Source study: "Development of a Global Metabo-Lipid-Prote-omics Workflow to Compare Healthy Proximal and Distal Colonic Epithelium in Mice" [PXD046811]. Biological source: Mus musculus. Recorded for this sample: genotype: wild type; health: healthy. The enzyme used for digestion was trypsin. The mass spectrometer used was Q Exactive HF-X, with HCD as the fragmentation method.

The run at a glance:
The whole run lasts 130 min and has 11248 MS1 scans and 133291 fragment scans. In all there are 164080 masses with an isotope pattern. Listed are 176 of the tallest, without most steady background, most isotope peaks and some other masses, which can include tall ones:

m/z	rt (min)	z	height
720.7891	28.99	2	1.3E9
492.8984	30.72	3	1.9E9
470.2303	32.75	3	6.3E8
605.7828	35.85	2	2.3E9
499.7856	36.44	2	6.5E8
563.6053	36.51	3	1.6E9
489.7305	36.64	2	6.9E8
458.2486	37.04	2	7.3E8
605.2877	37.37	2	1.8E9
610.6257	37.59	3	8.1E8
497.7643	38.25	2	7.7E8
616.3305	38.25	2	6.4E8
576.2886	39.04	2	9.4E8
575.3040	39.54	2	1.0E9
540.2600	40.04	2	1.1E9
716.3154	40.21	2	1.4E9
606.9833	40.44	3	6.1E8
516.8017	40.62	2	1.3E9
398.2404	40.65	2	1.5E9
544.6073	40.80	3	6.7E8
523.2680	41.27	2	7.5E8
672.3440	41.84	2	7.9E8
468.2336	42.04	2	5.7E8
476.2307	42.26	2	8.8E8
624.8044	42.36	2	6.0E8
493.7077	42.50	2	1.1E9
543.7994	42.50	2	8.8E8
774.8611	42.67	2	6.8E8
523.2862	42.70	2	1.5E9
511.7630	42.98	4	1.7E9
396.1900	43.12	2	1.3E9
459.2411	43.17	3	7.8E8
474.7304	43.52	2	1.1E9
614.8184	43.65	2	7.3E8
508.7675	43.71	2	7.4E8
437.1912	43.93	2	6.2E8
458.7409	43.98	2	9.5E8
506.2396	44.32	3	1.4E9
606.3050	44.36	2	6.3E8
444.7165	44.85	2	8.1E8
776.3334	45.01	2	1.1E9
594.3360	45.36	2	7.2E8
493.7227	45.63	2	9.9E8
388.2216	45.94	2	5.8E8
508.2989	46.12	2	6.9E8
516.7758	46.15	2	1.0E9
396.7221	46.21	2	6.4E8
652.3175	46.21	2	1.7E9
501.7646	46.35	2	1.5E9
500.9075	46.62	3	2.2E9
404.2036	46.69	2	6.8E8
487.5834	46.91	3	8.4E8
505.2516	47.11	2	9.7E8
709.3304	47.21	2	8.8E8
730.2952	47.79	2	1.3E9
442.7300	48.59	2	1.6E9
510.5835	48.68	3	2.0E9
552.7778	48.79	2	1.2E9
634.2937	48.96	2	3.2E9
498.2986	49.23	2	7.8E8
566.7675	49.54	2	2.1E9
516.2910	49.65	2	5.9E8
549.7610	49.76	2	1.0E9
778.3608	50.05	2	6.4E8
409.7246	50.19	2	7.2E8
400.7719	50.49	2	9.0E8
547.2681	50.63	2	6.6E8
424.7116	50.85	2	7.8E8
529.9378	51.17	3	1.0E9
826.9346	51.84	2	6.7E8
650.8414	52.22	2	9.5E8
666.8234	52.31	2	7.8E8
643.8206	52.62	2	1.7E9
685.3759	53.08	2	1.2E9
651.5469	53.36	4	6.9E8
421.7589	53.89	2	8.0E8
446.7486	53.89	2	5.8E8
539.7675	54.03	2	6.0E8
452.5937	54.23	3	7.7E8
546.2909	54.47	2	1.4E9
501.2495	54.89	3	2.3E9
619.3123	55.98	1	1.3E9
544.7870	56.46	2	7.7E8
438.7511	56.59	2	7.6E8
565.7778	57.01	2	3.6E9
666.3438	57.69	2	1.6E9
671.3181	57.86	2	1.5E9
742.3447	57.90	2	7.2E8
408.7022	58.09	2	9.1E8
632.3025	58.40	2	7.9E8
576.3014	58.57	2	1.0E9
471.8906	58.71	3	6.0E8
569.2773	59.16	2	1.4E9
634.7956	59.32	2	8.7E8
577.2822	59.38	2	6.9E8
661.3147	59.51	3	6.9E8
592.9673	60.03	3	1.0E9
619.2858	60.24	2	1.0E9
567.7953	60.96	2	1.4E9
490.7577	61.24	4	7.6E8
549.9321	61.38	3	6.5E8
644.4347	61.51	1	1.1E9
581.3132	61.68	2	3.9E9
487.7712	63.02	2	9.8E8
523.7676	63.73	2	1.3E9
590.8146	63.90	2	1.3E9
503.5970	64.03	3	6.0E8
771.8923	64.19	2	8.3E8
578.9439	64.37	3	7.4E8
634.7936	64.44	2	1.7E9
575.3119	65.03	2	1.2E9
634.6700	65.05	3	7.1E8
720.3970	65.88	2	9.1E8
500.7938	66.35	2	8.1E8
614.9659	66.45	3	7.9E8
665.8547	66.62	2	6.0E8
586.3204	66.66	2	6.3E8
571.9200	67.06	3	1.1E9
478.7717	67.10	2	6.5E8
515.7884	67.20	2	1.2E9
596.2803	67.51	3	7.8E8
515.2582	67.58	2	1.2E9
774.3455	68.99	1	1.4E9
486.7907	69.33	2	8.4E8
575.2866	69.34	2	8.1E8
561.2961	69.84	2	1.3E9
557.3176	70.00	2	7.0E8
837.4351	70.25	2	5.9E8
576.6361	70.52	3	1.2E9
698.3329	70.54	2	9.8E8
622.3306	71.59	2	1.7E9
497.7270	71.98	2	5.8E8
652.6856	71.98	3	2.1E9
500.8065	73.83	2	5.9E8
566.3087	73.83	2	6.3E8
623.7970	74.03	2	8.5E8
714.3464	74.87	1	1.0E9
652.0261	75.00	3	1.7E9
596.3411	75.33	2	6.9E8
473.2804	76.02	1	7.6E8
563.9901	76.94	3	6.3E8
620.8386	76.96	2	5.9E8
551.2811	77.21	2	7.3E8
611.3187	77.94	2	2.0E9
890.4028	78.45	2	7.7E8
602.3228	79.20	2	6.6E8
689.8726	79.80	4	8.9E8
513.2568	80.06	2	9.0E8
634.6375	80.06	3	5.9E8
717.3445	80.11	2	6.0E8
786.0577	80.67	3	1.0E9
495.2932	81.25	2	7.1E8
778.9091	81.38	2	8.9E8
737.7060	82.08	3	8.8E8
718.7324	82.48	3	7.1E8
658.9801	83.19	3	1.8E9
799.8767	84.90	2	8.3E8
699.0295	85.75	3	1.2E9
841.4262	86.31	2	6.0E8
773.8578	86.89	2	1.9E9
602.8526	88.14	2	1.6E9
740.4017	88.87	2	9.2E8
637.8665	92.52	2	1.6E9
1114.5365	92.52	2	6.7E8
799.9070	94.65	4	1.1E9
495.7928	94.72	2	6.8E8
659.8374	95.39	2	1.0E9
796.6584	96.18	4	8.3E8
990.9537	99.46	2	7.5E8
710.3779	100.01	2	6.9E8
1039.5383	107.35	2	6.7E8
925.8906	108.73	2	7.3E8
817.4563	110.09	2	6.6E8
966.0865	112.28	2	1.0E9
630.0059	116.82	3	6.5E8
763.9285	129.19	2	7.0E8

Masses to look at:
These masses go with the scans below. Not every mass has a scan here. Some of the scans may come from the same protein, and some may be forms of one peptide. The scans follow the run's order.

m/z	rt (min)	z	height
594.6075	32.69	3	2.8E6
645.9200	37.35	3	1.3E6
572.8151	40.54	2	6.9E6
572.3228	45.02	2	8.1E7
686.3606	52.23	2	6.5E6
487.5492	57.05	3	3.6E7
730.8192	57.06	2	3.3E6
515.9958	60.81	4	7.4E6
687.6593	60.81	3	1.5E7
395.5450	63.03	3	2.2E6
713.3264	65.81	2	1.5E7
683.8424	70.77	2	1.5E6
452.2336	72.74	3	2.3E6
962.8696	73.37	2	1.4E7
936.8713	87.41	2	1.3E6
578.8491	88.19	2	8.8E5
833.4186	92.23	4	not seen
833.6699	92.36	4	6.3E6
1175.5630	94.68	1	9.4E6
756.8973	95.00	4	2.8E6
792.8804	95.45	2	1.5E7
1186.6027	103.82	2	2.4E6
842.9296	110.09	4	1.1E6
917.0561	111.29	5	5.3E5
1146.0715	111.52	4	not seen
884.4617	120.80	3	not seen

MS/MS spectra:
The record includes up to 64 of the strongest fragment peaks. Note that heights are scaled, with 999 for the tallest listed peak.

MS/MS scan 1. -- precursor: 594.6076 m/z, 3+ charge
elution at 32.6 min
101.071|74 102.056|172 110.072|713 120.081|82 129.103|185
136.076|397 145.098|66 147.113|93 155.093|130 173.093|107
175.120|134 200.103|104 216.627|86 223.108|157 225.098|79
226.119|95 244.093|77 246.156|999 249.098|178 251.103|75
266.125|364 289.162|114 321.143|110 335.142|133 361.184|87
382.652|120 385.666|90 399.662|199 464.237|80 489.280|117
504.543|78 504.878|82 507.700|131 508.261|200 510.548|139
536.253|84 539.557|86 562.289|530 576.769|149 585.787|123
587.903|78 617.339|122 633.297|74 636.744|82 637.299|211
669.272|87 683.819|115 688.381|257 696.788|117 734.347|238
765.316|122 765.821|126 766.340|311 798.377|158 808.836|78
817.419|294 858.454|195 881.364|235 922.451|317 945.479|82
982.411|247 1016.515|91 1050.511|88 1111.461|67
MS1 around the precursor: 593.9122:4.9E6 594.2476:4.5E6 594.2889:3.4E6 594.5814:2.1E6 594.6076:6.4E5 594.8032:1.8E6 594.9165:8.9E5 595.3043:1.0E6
Peak annotations:
- 101.071: imm(Q)
- 102.056: imm(E)
- 136.076: imm(Y)
- 175.120: y1
- 244.093: b3
- 633.297: y10^2
- 683.819: y11^2
- 734.347: y12^2
- 798.377: y14^2
Possible peptides:
- ADGATTYEENRAEAQR: 0.90
From: Sphingosine kinase 2 (Sphk2, Q9JIA7)
Further peaks fit a co-eluting peptide: ATAQEAQSLGGR/2 at m/z 594.80, with b2 173.093, y3 289.162, y5 489.280, y6 617.339, y8 817.419, y9 945.479, y10 1016.515

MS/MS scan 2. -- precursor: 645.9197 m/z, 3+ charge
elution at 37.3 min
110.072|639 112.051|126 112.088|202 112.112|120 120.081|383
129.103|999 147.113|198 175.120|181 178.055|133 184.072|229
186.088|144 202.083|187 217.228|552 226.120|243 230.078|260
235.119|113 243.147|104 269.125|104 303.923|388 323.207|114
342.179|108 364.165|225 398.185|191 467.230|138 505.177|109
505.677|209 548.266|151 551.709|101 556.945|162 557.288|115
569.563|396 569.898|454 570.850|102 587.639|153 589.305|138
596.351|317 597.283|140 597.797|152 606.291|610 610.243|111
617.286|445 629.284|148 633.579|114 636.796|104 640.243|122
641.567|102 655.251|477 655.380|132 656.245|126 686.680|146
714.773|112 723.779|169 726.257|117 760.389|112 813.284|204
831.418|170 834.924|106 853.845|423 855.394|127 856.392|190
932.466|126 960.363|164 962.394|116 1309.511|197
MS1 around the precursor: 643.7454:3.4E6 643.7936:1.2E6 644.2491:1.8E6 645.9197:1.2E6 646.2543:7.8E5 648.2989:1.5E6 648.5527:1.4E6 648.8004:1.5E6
Peak annotations:
- 110.072: imm(H)
- 120.081: imm(F)
- 129.103: y1-H2O
- 147.113: y1
- 202.083: a2
- 230.078: b2
- 364.165: y3
- 398.185: internal PYH
- 569.563: y14^3
- 569.898: y14^3 M+1
- 640.243: p-NH3^3
- 655.251: y11^2
- 714.773: y12-H2O^2
- 723.779: y12^2
- 726.257: y6
- 813.284: y7
- 853.845: y14^2
- 960.363: y8
- 1309.511: y11
Possible peptides:
- NDPYHPDHFSC(cam)SN(deam)C(cam)GK: 0.95
From: LIM and senescent cell antigen-like-containing domain protein 2 (Lims2, Q91XD2)

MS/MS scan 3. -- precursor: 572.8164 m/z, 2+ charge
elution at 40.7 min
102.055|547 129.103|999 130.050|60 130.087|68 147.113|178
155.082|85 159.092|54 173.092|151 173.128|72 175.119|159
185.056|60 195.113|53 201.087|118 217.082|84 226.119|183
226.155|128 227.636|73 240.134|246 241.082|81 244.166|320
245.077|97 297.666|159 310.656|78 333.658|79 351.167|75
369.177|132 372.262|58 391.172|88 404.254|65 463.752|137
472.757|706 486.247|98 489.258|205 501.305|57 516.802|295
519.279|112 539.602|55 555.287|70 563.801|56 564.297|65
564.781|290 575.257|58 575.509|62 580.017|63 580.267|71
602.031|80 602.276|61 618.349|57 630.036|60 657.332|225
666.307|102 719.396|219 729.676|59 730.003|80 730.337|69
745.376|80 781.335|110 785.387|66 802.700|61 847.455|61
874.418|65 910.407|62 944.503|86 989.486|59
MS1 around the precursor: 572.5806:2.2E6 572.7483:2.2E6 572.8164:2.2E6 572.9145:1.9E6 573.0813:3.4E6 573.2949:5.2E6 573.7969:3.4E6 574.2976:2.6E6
Peak annotations:
- 129.103: y1-H2O
- 130.087: y1-NH3
- 147.113: y1
- 173.128: a2
- 404.254: y4
- 463.752: y9-H2O^2
- 472.757: y9^2
- 519.279: y5
- 564.297: p-NH3^2
- 618.349: y6
- 719.396: y7
- 847.455: y8
- 944.503: y9
Possible peptides:
- LSPQTVN(deam)SVAK: 0.98
From: Sorcin (Sri, Q6P069)

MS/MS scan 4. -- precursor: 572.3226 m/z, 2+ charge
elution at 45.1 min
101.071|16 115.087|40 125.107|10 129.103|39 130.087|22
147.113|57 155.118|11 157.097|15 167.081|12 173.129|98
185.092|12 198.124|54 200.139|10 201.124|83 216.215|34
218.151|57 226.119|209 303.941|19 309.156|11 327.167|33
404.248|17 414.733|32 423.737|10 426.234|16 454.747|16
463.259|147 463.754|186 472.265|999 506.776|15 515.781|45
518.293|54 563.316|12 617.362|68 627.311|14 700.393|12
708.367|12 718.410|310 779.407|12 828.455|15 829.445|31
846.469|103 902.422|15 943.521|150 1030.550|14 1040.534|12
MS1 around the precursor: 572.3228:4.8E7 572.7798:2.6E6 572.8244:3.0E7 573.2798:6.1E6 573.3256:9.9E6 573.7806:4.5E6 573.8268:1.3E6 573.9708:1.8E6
Against scan 3, this peptide measures about 0.99 Da lighter. The peaks in common include scan 3's y1 and y4. Shifted by that mass: scan 3's y5 to 518.293, y6 to 617.362, y7 to 718.410, y8 to 846.469, y9 to 943.521.
Peak annotations:
- 101.071: imm(Q)
- 129.103: y1-H2O
- 130.087: y1-NH3
- 147.113: y1
- 157.097: internal SP-CO
- 167.081: internal SP-H2O
- 173.129: a2
- 185.092: internal SP
- 198.124: internal PQ-CO
- 200.139: y2-H2O
- 201.124: b2
- 218.151: y2
- 226.119: internal PQ
- 309.156: internal PQT-H2O
- 327.167: internal PQT
- 404.248: y4
- 414.733: y8-H2O^2
- 423.737: y8^2
- 426.234: b4
- 463.259: y9-H2O^2
- 463.754: y9-NH3^2
- 472.265: y9^2
- 506.776: y10-H2O^2
- 515.781: y10^2
- 518.293: y5
- 563.316: p-H2O^2
- 617.362: y6
- 627.311: internal PQTVNS
- 700.393: y7-H2O
- 718.410: y7
- 828.455: y8-H2O
- 829.445: y8-NH3
- 846.469: y8
- 943.521: y9
- 1030.550: y10
Possible peptides:
- LSPQTVNSVAK: 0.99
From: Sorcin (Sri, Q6P069)

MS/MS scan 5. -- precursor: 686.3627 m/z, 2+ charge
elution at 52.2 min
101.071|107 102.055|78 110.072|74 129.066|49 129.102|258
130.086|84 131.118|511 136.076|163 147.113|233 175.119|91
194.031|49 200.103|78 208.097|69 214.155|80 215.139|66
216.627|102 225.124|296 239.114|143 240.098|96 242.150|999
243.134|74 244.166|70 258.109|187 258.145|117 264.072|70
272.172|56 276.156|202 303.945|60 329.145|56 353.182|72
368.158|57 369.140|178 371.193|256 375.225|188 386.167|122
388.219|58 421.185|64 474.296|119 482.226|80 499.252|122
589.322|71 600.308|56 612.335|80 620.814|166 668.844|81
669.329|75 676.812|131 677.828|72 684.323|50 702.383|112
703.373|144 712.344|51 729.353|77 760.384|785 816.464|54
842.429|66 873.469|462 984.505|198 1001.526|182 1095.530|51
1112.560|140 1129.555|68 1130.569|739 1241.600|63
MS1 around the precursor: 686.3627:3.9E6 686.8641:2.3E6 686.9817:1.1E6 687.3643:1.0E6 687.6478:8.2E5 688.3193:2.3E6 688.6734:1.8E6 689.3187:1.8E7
Peak annotations:
- 101.071: imm(Q)
- 102.055: imm(E)
- 129.102: y1-H2O
- 130.086: y1-NH3
- 147.113: y1
- 214.155: a2
- 225.124: b2-NH3
- 240.098: internal QE-H2O
- 242.150: b2
- 258.109: internal QE
- 258.145: y2-H2O
- 276.156: y2
- 329.145: internal NDV
- 353.182: b3-H2O
- 368.158: internal QEQ-H2O
- 371.193: b3
- 375.225: y3
- 386.167: internal QEQ
- 474.296: y4
- 482.226: b4-NH3
- 499.252: b4
- 589.322: y5
- 612.335: b5
- 620.814: y11-H2O^2
- 760.384: y7
- 873.469: y8
- 984.505: y9-NH3
- 1001.526: y9
- 1112.560: y10-H2O
- 1130.569: y10
- 1241.600: y11-NH3
Possible peptides:
- LQEQLGNDVVEK: 0.99
From: Phosphomannomutase 2 (Pmm2, Q9Z2M7)

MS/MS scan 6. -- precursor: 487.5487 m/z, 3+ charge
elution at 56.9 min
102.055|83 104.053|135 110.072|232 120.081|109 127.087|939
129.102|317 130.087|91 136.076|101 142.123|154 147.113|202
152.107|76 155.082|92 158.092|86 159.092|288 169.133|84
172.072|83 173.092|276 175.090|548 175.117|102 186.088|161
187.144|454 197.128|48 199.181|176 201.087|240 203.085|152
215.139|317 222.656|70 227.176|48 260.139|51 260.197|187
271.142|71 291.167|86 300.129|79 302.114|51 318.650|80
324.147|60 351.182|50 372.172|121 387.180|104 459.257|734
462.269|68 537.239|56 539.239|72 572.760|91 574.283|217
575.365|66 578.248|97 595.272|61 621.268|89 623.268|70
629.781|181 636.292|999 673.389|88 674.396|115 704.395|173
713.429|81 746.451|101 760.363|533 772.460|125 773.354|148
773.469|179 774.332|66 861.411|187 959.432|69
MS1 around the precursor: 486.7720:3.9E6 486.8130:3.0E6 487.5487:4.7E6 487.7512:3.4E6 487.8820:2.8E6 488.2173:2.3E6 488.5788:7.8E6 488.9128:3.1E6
Peak annotations:
- 104.053: imm(M)
- 110.072: imm(H)
- 120.081: imm(F)
- 158.092: y1-NH3
- 159.092: imm(W)
- 175.090: a2
- 175.117: y1
- 203.085: b2
- 300.129: internal NAN
- 318.650: y5^2
- 387.180: y6^2
- 537.239: y8^2
- 539.239: y4
- 572.760: y9^2
- 621.268: y10-NH3^2
- 629.781: y10^2
- 636.292: y5
- 773.354: y6
- 959.432: y7
Possible peptides:
- AMNANWHPGC(cam)FR: 0.99
From: LIM and senescent cell antigen-like-containing domain protein 2 (Lims2, Q91XD2)
Further peaks fit a co-eluting peptide: LTWDPASGK/2 at m/z 487.75, with y1 147.113, b2 215.139, y3 291.167, y5 459.257, y6 574.283, y7 760.363, y8 861.411

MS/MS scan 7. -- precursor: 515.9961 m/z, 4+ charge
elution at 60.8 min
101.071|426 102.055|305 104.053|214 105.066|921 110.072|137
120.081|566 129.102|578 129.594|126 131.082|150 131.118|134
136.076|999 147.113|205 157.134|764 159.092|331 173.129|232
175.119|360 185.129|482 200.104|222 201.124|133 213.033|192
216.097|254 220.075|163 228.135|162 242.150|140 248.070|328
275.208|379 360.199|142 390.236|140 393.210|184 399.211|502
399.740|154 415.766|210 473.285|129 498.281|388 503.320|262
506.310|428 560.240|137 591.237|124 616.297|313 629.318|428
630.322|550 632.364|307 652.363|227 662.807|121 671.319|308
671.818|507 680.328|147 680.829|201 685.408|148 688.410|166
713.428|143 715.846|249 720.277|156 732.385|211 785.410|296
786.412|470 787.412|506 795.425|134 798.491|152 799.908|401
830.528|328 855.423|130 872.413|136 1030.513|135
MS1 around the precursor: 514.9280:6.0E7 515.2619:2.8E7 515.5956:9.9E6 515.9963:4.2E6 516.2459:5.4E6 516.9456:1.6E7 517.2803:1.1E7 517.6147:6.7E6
Peak annotations:
- 101.071: imm(Q)
- 102.055: imm(E)
- 120.081: imm(F)
- 129.102: y1-H2O
- 129.594: y2-NH3^2
- 136.076: imm(Y)
- 147.113: y1
- 220.075: a2
- 248.070: b2
- 275.208: y2
- 390.236: y3
- 503.320: y4
- 560.240: b9^2
- 632.364: y5
- 795.425: y6
- 799.908: y12^2
- 855.423: y13-NH3^2
Possible peptides:
- SC(cam)SQEERIEFYELDKK: 0.99
From: Phosphomannomutase 2 (Pmm2, Q9Z2M7)
Further peaks fit a co-eluting peptide: LAQSNGWGVMVSHR/3 at m/z 514.59, with y1 175.119, b2 185.129, y3 399.211, y4 498.281, y5 629.318, y7 785.410

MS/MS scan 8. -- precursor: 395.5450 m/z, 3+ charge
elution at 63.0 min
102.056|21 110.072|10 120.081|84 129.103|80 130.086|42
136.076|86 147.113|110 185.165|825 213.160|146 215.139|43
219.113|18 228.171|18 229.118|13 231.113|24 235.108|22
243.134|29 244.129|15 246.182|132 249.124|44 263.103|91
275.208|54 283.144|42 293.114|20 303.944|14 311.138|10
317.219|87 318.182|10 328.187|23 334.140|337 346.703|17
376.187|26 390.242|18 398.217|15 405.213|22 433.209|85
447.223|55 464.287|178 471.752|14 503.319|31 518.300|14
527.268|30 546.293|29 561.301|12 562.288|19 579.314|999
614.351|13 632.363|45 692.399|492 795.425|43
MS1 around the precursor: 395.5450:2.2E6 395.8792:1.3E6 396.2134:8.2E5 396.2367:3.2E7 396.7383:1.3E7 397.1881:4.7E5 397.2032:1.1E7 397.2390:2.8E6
Relative to scan 7, this peptide measures about 876.34 Da lighter. Shared peaks include that scan's y1, y2, y4, y5 and y6.
Peak annotations:
- 102.056: imm(E)
- 120.081: imm(F)
- 129.103: y1-H2O
- 130.086: y1-NH3
- 136.076: imm(Y)
- 147.113: y1
- 215.139: a2
- 243.134: b2
- 275.208: y2
- 398.217: y6^2
- 471.752: y7^2
- 503.319: y4
- 527.268: y8-H2O^2
- 614.351: y5-H2O
- 632.363: y5
- 795.425: y6
Possible peptides:
- IEFYELDKK: 0.90
From: Phosphomannomutase 2 (Pmm2, Q9Z2M7)
Further peaks fit a co-eluting peptide: VIDFAVK/2 at m/z 396.24, with b2 213.160, y2 246.182, y3 317.219, b3 328.187, y4 464.287, b5 546.293, y5 579.314, y6 692.399

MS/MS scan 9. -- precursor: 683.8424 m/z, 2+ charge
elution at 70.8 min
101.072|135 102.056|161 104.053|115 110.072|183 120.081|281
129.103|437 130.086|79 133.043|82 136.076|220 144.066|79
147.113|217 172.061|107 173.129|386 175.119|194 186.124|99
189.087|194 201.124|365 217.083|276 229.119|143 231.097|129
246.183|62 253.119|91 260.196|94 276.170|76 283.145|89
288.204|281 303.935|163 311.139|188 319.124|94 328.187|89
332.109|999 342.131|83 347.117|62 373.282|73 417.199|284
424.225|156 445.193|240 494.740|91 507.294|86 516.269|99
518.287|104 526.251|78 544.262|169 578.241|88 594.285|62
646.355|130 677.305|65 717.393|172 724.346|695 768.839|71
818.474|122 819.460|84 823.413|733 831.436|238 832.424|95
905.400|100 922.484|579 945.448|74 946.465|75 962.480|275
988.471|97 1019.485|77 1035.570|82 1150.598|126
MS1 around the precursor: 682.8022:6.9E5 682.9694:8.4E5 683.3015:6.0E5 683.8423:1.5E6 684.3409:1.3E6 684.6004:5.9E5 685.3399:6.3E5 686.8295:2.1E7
Peak annotations:
- 102.056: imm(E)
- 120.081: imm(F)
- 129.103: y1-H2O
- 130.086: y1-NH3
- 133.043: imm(C(cam))
- 147.113: y1
- 189.087: a2
- 201.124: internal DI-CO
- 217.083: b2
- 229.119: internal DI
- 246.183: y2
- 328.187: internal DIV
- 332.109: b3
- 417.199: a4
- 445.193: b4
- 507.294: y5
- 516.269: a5
- 518.287: y10^2
- 526.251: b5-H2O
- 544.262: b5
- 724.346: y7
- 823.413: y8
- 922.484: y9
- 1035.570: y10
- 1150.598: y11
Possible peptides:
- SEDIVVGC(cam)GGFVK: 0.99
From: BOS complex subunit NOMO1 (Nomo1, Q6GQT9)

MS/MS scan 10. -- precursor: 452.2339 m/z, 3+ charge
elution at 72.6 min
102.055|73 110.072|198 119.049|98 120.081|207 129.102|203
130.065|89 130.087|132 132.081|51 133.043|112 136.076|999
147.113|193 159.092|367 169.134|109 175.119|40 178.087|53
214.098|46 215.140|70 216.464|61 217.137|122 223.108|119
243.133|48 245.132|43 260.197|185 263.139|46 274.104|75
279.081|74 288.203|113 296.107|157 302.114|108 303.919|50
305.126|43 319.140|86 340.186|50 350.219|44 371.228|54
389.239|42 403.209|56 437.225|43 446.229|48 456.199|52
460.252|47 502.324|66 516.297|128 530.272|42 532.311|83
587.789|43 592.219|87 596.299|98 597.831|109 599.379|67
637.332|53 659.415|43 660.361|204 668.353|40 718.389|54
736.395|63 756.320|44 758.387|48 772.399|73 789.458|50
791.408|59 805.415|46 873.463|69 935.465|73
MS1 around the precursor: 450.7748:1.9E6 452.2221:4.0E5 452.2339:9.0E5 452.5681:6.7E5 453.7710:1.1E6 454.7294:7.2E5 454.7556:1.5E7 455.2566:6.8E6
Peak annotations:
- 102.055: imm(E)
- 120.081: imm(F)
- 129.102: y1-H2O
- 130.087: y1-NH3
- 133.043: a1
- 136.076: imm(Y)
- 147.113: y1
- 215.140: internal LE-CO
- 243.133: internal LE
- 260.197: y2
- 296.107: a2
- 305.126: b4^2
- 340.186: internal PLE
- 371.228: y3-H2O
- 389.239: y3
- 446.229: p-H2O^3
- 502.324: y4
- 516.297: y8^2
- 530.272: internal ERFP
- 592.219: b4-NH3
- 597.831: y9^2
- 599.379: y5
- 756.320: b5
Possible peptides:
- C(cam)YERFPLELK: 0.99
From: LIM and senescent cell antigen-like-containing domain protein 2 (Lims2, Q91XD2)

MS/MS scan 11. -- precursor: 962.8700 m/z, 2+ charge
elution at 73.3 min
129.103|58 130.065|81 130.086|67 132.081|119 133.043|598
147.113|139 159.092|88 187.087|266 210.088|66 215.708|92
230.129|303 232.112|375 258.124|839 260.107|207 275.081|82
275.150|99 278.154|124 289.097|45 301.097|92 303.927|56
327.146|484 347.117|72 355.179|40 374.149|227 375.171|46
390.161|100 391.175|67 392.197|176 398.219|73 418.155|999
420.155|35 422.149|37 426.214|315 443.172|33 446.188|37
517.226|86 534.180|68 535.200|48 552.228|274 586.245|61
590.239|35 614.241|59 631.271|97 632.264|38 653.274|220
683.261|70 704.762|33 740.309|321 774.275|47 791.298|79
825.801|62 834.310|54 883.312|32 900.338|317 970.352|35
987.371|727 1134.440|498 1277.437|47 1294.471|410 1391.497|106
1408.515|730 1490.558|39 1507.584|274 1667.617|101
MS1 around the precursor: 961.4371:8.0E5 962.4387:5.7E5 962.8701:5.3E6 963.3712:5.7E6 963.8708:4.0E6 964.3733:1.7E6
Peak annotations:
- 129.103: y1-H2O
- 130.086: y1-NH3
- 133.043: imm(C(cam))
- 147.113: y1
- 159.092: imm(W)
- 230.129: a2
- 232.112: internal C(cam)V-CO
- 258.124: b2
- 260.107: internal C(cam)V
- 275.081: internal NC(cam)
- 278.154: y2
- 347.117: internal WC(cam)
- 374.149: internal C(cam)VN
- 375.171: y3-NH3
- 390.161: a3
- 392.197: y3
- 418.155: b3
- 422.149: internal NC(cam)F
- 446.188: internal WC(cam)V
- 517.226: b4
- 534.180: internal C(cam)VNC(cam)
- 535.200: y4-NH3
- 552.228: y4
- 614.241: b5-NH3
- 631.271: b5
- 653.274: y5
- 704.762: y11^2
- 740.309: y6
- 774.275: b6-NH3
- 791.298: b6
- 825.801: y13-NH3^2
- 834.310: y13^2
- 883.312: y7-NH3
- 900.338: y7
- 970.352: y8-NH3
- 987.371: y8
- 1134.440: y9
- 1277.437: y10-NH3
- 1294.471: y10
- 1391.497: y11-NH3
- 1408.515: y11
- 1490.558: y12-NH3
- 1507.584: y12
- 1667.617: y13
Possible peptides:
- AWC(cam)VNC(cam)FSC(cam)STC(cam)NMK: 0.99
From: LIM and senescent cell antigen-like-containing domain protein 2 (Lims2, Q91XD2)

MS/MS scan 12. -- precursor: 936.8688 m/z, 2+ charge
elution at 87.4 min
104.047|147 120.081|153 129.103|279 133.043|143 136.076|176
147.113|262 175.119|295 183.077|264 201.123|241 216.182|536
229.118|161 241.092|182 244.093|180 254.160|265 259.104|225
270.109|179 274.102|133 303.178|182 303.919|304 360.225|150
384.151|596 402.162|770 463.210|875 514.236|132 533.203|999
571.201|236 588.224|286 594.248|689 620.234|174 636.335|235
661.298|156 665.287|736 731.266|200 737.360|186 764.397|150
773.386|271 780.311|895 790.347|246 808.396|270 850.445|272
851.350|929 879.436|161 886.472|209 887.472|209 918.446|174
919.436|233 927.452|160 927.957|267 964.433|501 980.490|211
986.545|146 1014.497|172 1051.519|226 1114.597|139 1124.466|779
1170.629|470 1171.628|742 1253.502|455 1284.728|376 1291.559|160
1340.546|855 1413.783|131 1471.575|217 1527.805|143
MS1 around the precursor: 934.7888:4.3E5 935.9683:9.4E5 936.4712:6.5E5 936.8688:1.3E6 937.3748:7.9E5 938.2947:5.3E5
Peak annotations:
- 133.043: imm(C(cam))
- 175.119: y1
- 183.077: b2-H2O
- 241.092: internal GSN-H2O
- 259.104: internal GSN
- 270.109: b3-H2O
- 303.178: y2
- 384.151: b4-H2O
- 402.162: b4
- 463.210: y3
- 533.203: b5
- 594.248: y4
- 620.234: b6
- 665.287: y5
- 731.266: b7-H2O
- 780.311: y6
- 851.350: y7
- 964.433: y8
- 1124.466: y9
- 1253.502: y10
- 1340.546: y11
- 1471.575: y12
Possible peptides:
- (ac)-TGSNMSEC(cam)LADAMC(cam)QR: 0.99
From: LIM and senescent cell antigen-like-containing domain protein 2 (Lims2, Q91XD2)

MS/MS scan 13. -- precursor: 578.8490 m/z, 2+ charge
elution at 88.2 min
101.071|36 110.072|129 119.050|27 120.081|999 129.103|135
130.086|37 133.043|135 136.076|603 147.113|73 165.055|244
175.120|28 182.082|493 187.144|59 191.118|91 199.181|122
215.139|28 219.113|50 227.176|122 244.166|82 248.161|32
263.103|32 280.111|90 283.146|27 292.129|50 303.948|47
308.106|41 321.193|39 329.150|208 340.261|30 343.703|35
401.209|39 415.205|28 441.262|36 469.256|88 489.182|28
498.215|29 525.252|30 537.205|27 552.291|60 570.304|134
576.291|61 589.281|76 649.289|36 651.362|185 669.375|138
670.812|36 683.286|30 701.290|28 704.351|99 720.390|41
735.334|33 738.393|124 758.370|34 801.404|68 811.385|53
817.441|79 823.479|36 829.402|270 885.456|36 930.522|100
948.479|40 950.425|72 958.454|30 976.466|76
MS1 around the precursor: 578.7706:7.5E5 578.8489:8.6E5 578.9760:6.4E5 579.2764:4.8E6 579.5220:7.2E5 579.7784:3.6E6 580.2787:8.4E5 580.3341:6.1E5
Peak annotations:
- 101.071: imm(Q)
- 133.043: imm(C(cam))
- 175.120: y1
- 199.181: a2
- 227.176: b2
- 340.261: b3
- 576.291: y5
- 704.351: y6
- 817.441: y7
- 930.522: y8
Possible peptides:
- LLLLQAC(cam)GLR: 0.90
From: Adrenocortical dysplasia protein (Acd, Q5EE38)
Further peaks fit a co-eluting peptide: AFLHTVC(cam)FY/2 at m/z 579.28, with y1 182.082, b2 219.113, y2 329.150, b4 469.256, y3 489.182, b5 570.304, b6 669.375, b7 829.402

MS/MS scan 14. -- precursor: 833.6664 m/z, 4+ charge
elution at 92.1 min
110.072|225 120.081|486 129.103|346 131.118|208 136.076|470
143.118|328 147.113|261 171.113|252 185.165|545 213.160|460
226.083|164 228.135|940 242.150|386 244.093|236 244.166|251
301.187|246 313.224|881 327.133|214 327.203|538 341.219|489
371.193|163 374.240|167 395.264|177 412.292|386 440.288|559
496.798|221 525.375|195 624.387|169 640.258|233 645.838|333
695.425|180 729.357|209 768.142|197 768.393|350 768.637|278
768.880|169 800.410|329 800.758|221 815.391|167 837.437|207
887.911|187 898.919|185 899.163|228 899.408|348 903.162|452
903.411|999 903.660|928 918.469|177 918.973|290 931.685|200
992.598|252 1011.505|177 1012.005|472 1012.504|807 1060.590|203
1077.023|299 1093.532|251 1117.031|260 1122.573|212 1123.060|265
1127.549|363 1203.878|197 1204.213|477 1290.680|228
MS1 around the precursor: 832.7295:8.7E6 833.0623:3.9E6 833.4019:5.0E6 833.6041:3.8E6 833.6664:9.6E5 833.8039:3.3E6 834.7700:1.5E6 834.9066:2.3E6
Relative to scan 5, the neutral mass is about 1959.93 Da heavier. Shared peaks include that scan's b2, b3 and y1.
Peak annotations:
- 120.081: imm(F)
- 129.103: y1-H2O
- 136.076: imm(Y)
- 147.113: y1
- 242.150: b2
- 371.193: b3
- 645.838: y12^2
- 899.408: b8
- 1290.680: y12
Possible peptides:
- LQEQLGN(deam)DVVEKYDYVFPENGLVAYKDGK: 0.50
- LQEQ(deam)LGNDVVEKYDYVFPENGLVAYKDGK: 0.05
Too few site-determining ions to place the modification firmly.
From: Phosphomannomutase 2 (Pmm2, Q9Z2M7), if the peptide is right

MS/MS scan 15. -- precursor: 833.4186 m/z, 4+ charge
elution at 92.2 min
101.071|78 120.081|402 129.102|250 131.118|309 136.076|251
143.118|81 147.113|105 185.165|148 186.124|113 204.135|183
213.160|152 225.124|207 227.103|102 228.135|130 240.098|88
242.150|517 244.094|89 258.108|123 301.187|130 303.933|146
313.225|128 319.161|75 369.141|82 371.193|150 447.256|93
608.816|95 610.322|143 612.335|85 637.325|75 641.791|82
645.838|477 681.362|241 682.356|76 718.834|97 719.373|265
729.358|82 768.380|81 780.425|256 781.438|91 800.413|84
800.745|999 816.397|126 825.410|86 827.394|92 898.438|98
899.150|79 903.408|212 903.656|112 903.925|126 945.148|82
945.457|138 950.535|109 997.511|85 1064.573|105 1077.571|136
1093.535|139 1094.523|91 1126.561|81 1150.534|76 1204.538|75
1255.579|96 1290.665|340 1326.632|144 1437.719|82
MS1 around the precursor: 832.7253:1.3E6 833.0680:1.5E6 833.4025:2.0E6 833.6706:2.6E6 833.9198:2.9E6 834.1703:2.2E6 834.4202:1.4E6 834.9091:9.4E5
Against scan 5, the neutral mass is about 1958.93 Da heavier. Shared peaks include scan 5's b2, b3, b5 and y1.
Peak annotations:
- 101.071: imm(Q)
- 120.081: imm(F)
- 129.102: y1-H2O
- 136.076: imm(Y)
- 147.113: y1
- 185.165: internal LV-CO
- 186.124: y2-H2O
- 204.135: y2
- 213.160: internal LV
- 225.124: b2-NH3
- 227.103: internal PE
- 240.098: internal QE-H2O
- 242.150: b2
- 244.094: internal EN
- 258.108: internal QE
- 319.161: y3
- 371.193: b3
- 447.256: y4
- 610.322: y5
- 612.335: b5
- 637.325: y12-NH3^2
- 645.838: y12^2
- 681.362: y6
- 719.373: y13^2
- 780.425: y7
- 816.397: b14^2
- 898.438: b8
- 950.535: y9
- 1064.573: y10
- 1290.665: y12
- 1437.719: y13
Possible peptides:
- LQEQLGNDVVEKYDYVFPENGLVAYKDGK: 0.99
From: Phosphomannomutase 2 (Pmm2, Q9Z2M7)

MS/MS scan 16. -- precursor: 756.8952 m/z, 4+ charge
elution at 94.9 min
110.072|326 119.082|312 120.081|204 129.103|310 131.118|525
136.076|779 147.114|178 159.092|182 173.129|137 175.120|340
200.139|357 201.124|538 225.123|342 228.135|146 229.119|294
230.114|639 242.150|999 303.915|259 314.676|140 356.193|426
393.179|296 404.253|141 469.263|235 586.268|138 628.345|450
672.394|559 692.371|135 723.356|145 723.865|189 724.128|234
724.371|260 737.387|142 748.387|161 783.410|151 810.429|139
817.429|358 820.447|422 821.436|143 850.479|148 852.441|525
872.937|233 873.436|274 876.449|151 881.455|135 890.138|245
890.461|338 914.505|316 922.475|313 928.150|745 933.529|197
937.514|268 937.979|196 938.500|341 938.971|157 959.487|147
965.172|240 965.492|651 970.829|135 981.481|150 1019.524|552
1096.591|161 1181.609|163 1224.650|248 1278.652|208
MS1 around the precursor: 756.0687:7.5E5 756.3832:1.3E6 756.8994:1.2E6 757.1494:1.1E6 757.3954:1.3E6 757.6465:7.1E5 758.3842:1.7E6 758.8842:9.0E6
Peak annotations:
- 110.072: imm(H)
- 129.103: y1-H2O
- 136.076: imm(Y)
- 147.114: y1
- 225.123: b2-NH3
- 242.150: b2
- 356.193: b3
- 404.253: y3
- 723.356: b14-NH3^2
- 783.410: b7
- 820.447: y7
- 852.441: y24^3
- 890.138: y25^3
- 914.505: y17-NH3^2
- 928.150: y26^3
- 933.529: y8
- 959.487: b9-H2O
- 970.829: y27^3
- 1096.591: y9
- 1224.650: y11
Possible peptides:
- IQNIGEQGHMALLGHSLGAYISTLDKEK isolated at M+1: 0.65
- IQNIGEQ(deam)GHMALLGHSLGAYISTLDKEK: 0.15
The extra dalton could be deamidation or an isotope peak.
From: Pyridoxal-dependent decarboxylase domain-containing protein 1 (Pdxdc1, Q99K01), if the peptide is right

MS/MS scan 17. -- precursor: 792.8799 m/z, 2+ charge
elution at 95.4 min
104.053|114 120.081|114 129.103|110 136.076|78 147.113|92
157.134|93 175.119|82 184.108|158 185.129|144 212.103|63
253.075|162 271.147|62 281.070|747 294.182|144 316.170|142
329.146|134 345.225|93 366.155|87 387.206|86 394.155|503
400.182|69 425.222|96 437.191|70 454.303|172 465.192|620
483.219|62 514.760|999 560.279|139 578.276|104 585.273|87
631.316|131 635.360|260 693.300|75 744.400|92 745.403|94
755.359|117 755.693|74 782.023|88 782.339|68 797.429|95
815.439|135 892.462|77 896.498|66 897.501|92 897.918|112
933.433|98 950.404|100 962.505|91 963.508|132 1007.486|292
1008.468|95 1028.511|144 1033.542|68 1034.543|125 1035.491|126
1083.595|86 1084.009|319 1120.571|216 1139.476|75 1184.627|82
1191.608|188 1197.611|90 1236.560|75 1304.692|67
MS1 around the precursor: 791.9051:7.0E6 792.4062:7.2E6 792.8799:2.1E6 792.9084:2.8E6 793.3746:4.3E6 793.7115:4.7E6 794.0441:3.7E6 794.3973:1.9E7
Peak annotations:
- 104.053: imm(M)
- 120.081: imm(F)
- 129.103: y1-H2O
- 147.113: y1
- 157.134: internal LA-CO
- 185.129: internal LA
- 253.075: a2
- 281.070: b2
- 294.182: y2
- 394.155: b3
- 425.222: y3
- 465.192: b4
- 578.276: b5
- 635.360: y5
- 693.300: b6
- 892.462: y7
- 950.404: b8
- 1007.486: y8
- 1120.571: y9
- 1191.608: y10
- 1304.692: y11
Possible peptides:
- C(pyrocam)HLAIDEQPLMFK: 0.75
From: LIM and senescent cell antigen-like-containing domain protein 2 (Lims2, Q91XD2), if the peptide is right

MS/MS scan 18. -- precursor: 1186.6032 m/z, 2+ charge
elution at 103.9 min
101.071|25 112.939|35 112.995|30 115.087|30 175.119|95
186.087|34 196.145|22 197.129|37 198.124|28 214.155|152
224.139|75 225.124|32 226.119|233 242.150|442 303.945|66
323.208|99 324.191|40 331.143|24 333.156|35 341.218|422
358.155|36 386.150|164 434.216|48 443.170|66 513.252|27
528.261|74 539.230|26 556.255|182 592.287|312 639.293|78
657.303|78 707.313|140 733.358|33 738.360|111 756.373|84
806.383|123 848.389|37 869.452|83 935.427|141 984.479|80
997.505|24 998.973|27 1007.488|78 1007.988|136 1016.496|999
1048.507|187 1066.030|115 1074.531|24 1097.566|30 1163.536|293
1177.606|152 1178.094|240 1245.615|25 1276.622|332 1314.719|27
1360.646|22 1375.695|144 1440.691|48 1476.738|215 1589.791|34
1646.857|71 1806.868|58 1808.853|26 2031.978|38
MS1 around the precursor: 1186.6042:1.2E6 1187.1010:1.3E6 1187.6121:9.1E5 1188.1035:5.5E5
Peak annotations:
- 101.071: a1
- 175.119: y1
- 197.129: internal VP
- 198.124: internal PQ-CO
- 214.155: a2
- 224.139: b2-H2O
- 225.124: b2-NH3
- 226.119: internal PQ
- 242.150: b2
- 323.208: b3-H2O
- 324.191: b3-NH3
- 331.143: internal C(cam)GL
- 341.218: b3
- 386.150: internal PQC(cam)
- 434.216: y3
- 443.170: internal PQC(cam)G
- 556.255: internal PQC(cam)GL
- 592.287: y5
- 657.303: internal PQC(cam)GLT
- 707.313: y6
- 806.383: y7
- 935.427: y8
- 997.505: b9
- 1007.488: y18-H2O^2
- 1007.988: y18-NH3^2
- 1016.496: y18^2
- 1048.507: y9
- 1066.030: y19^2
- 1163.536: y10
- 1177.606: p-H2O^2
- 1178.094: p-NH3^2
- 1276.622: y11
- 1375.695: y12
- 1476.738: y13
- 1646.857: y15
- 1806.868: y16
- 2031.978: y18
Possible peptides:
- QLVPQC(cam)GLTVIDLEVDGTC(cam)VR: 0.99
From: Pyridoxal-dependent decarboxylase domain-containing protein 1 (Pdxdc1, Q99K01)

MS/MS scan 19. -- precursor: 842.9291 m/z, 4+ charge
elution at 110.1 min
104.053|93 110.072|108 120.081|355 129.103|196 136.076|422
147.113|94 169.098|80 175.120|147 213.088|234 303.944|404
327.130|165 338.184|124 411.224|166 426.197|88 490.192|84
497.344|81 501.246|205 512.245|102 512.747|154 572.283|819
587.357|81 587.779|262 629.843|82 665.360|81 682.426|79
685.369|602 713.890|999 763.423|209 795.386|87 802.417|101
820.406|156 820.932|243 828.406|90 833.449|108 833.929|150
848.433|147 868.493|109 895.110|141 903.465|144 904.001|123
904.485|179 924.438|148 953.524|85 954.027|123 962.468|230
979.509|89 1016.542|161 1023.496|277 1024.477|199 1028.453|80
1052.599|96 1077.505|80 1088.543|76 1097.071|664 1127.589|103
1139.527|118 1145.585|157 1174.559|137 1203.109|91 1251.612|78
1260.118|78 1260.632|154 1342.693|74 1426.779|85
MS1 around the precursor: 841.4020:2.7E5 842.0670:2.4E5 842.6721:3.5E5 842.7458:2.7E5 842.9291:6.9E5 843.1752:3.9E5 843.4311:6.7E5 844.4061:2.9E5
Peak annotations:
- 110.072: imm(H)
- 120.081: imm(F)
- 136.076: imm(Y)
- 175.120: y1
- 213.088: internal DP
- 327.130: internal PDN
- 338.184: y2
- 490.192: internal PDNY
- 497.344: b5
- 501.246: y3
- 572.283: y4
- 587.779: y9^2
- 682.426: b7
- 685.369: y5
- 802.417: b24^3
- 848.433: y6
- 868.493: b17^2
- 904.001: b18^2
- 953.524: b19^2
- 954.027: b19^2 M+1
- 962.468: y7
- 1052.599: b11
- 1077.505: y8
- 1088.543: b22-NH3^2
- 1097.071: b22^2
- 1145.585: b23^2
- 1174.559: y9
- 1203.109: b24^2
- 1251.612: b25-NH3^2
- 1260.118: b25^2
Possible peptides:
- KLLAAGQLADALSQFHAAVDGDPDNYIAYYR isolated at M+2: 0.99
From: DnaJ homolog subfamily C member 3 (Dnajc3, Q91YW3)

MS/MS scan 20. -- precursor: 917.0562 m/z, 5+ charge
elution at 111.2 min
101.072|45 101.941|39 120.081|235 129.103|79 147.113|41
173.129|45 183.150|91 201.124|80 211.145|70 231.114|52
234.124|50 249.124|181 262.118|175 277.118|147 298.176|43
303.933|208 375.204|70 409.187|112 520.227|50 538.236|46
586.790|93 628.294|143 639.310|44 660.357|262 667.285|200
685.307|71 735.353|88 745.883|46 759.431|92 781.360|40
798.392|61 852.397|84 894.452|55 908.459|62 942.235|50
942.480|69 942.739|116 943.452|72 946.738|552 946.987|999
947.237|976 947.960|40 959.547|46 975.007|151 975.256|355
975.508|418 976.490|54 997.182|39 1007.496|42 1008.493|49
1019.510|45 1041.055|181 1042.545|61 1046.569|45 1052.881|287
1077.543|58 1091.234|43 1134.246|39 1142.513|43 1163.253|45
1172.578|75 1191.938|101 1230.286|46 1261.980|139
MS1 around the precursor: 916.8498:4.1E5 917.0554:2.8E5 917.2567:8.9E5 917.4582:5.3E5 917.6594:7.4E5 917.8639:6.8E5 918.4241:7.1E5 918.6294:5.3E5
Peak annotations:
- 101.072: imm(Q)
- 120.081: imm(F)
- 129.103: y1-H2O
- 147.113: y1
- 249.124: a2
- 277.118: b2
- 298.176: internal PLS
- 375.204: internal NFL
- 409.187: internal FFN
- 520.227: b4-H2O
- 538.236: b4
- 660.357: y6
- 667.285: b5-H2O
- 685.307: b5
- 759.431: y7
- 781.360: b6-NH3
- 798.392: b6
- 959.547: y9
- 1041.055: y19^2
- 1052.881: y28^3
- 1077.543: b9-H2O
- 1091.234: y29^3
- 1191.938: y32^3
- 1261.980: y34^3
Possible peptides:
- EFFNFLPLSSQDPAPIREC(cam)HDPSDRLVPELDTVVPLESSK: 0.90
From: Propionyl-CoA carboxylase beta chain, mitochondrial (Pccb, Q99MN9)

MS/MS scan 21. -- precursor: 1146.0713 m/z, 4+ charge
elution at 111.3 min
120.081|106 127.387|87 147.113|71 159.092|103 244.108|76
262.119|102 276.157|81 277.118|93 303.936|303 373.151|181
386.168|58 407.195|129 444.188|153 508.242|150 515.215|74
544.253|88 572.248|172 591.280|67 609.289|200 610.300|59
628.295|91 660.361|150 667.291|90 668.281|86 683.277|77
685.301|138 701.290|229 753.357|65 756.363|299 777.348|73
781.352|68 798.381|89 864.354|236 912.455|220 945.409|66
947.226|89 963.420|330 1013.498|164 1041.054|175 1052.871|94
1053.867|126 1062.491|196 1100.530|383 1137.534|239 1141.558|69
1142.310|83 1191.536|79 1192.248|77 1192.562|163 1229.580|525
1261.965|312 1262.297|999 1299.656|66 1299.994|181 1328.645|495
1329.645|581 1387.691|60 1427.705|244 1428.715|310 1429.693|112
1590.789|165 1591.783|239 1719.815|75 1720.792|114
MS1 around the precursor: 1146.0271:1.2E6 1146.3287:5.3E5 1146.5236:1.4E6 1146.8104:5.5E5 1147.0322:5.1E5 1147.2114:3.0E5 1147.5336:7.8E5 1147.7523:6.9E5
Same neutral mass as scan 20, at another charge and at about the same time. Recurring here: scan 20's b2, b5, b6, y1, y6, y19^2, y28^3 and y34^3.
Peak annotations:
- 120.081: imm(F)
- 147.113: y1
- 277.118: b2
- 660.361: y6
- 667.291: b5-H2O
- 668.281: b5-NH3
- 685.301: b5
- 781.352: b6-NH3
- 798.381: b6
- 1041.054: y19^2
- 1052.871: y28^3
- 1141.558: p-H2O^4
- 1261.965: y34^3
- 1262.297: y34^3 M+1
- 1299.656: y35^3
- 1299.994: y35^3 M+1
Possible peptides:
- EFFNFLPLSSQDPAPIREC(cam)HDPSDRLVPELDTVVPLESSK: 0.60
From: Propionyl-CoA carboxylase beta chain, mitochondrial (Pccb, Q99MN9), if the peptide is right
Further peaks fit a co-eluting peptide: WGEAGAEYVVESTGVFTTMEK/2 at m/z 1146.03, with b2 244.108, y2 276.157, b3 373.151, y3 407.195, b4 444.188, y4 508.242, b6 572.248, y5 609.289, b7 701.290, y6 756.363, b8 864.354, y8 912.455, b9 963.420, y9 1013.498, b10 1062.491, y10 1100.530, b11 1191.536, y11 1229.580, y12 1328.645, y13 1427.705, y15 1719.815

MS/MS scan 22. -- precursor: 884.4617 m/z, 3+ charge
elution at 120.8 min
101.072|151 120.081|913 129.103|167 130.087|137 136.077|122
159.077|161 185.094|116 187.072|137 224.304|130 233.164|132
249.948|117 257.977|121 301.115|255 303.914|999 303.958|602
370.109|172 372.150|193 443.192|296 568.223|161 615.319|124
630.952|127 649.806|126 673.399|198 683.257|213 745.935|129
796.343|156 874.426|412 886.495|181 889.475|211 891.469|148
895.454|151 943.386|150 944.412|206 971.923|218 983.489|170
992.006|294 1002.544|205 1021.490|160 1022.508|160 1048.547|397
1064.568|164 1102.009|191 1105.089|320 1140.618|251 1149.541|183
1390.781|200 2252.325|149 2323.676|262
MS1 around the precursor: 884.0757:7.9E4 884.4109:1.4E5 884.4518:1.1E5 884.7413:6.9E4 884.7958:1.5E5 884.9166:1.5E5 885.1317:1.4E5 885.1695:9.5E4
Peak annotations:
- 101.072: imm(Q)
- 120.081: imm(F)
- 136.077: imm(Y)
- 159.077: a2
- 187.072: b2
- 301.115: b3
- 372.150: b4
- 443.192: b5
- 673.399: y5
- 889.475: y7
- 891.469: y14^2
- 983.489: y16-NH3^2
- 992.006: y16^2
- 1002.544: y8
- 1048.547: y17^2
- 1105.089: y18^2
- 1140.618: y19^2
- 1390.781: y11
Possible peptides:
- DANAALLSNYEVFQLLTDLKEQR: 0.99
From: DNA-directed RNA polymerase III subunit RPC9 (Crcp, O35427)

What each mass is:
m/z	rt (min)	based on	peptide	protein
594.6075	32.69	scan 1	ADGATTYEENRAEAQR	Sphk2
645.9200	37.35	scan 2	NDPYHPDHFSC(cam)SN(deam)C(cam)GK	Lims2
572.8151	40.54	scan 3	LSPQTVN(deam)SVAK	Sri
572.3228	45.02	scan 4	LSPQTVNSVAK	Sri
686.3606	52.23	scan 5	LQEQLGNDVVEK	Pmm2
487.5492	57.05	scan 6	AMNANWHPGC(cam)FR	Lims2
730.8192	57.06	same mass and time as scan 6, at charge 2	AMNANWHPGC(cam)FR	Lims2
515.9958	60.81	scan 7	SC(cam)SQEERIEFYELDKK	Pmm2
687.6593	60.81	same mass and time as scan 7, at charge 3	SC(cam)SQEERIEFYELDKK	Pmm2
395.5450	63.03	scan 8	IEFYELDKK	Pmm2
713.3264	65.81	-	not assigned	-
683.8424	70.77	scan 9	SEDIVVGC(cam)GGFVK	Nomo1
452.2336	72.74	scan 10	C(cam)YERFPLELK	Lims2
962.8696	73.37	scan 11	AWC(cam)VNC(cam)FSC(cam)STC(cam)NMK	Lims2
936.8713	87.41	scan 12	(ac)-TGSNMSEC(cam)LADAMC(cam)QR	Lims2
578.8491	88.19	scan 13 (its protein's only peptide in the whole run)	LLLLQAC(cam)GLR	Acd (rests on one peptide)
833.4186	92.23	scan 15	LQEQLGNDVVEKYDYVFPENGLVAYKDGK	Pmm2
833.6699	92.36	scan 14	LQEQLGN(deam)DVVEKYDYVFPENGLVAYKDGK (uncertain)	Pmm2, if the peptide is right
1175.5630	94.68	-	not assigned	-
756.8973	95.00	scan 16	IQNIGEQGHMALLGHSLGAYISTLDKEK isolated at M+1 (uncertain)	Pdxdc1, if the peptide is right
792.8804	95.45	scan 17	C(pyrocam)HLAIDEQPLMFK (uncertain)	Lims2, if the peptide is right
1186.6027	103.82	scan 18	QLVPQC(cam)GLTVIDLEVDGTC(cam)VR	Pdxdc1
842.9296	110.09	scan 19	KLLAAGQLADALSQFHAAVDGDPDNYIAYYR isolated at M+2	Dnajc3
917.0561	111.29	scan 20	EFFNFLPLSSQDPAPIREC(cam)HDPSDRLVPELDTVVPLESSK	Pccb
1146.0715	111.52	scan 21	EFFNFLPLSSQDPAPIREC(cam)HDPSDRLVPELDTVVPLESSK (uncertain)	Pccb, if the peptide is right
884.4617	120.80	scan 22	DANAALLSNYEVFQLLTDLKEQR	Crcp

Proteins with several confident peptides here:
- Scans 2, 6, 10, 11 and 12: 5 peptides of LIM and senescent cell antigen-like-containing domain protein 2 (Lims2, Q91XD2). These scans cover residues 2-17, 90-101, 156-171, 275-289 and 308-317 of its 341 residues. Scan 17 may belong here too.
- Scans 5, 7, 8 and 15: 4 peptides of Phosphomannomutase 2 (Pmm2, Q9Z2M7). These scans cover residues 48-76 and 131-146 of its 242 residues. Scan 14 may belong here too.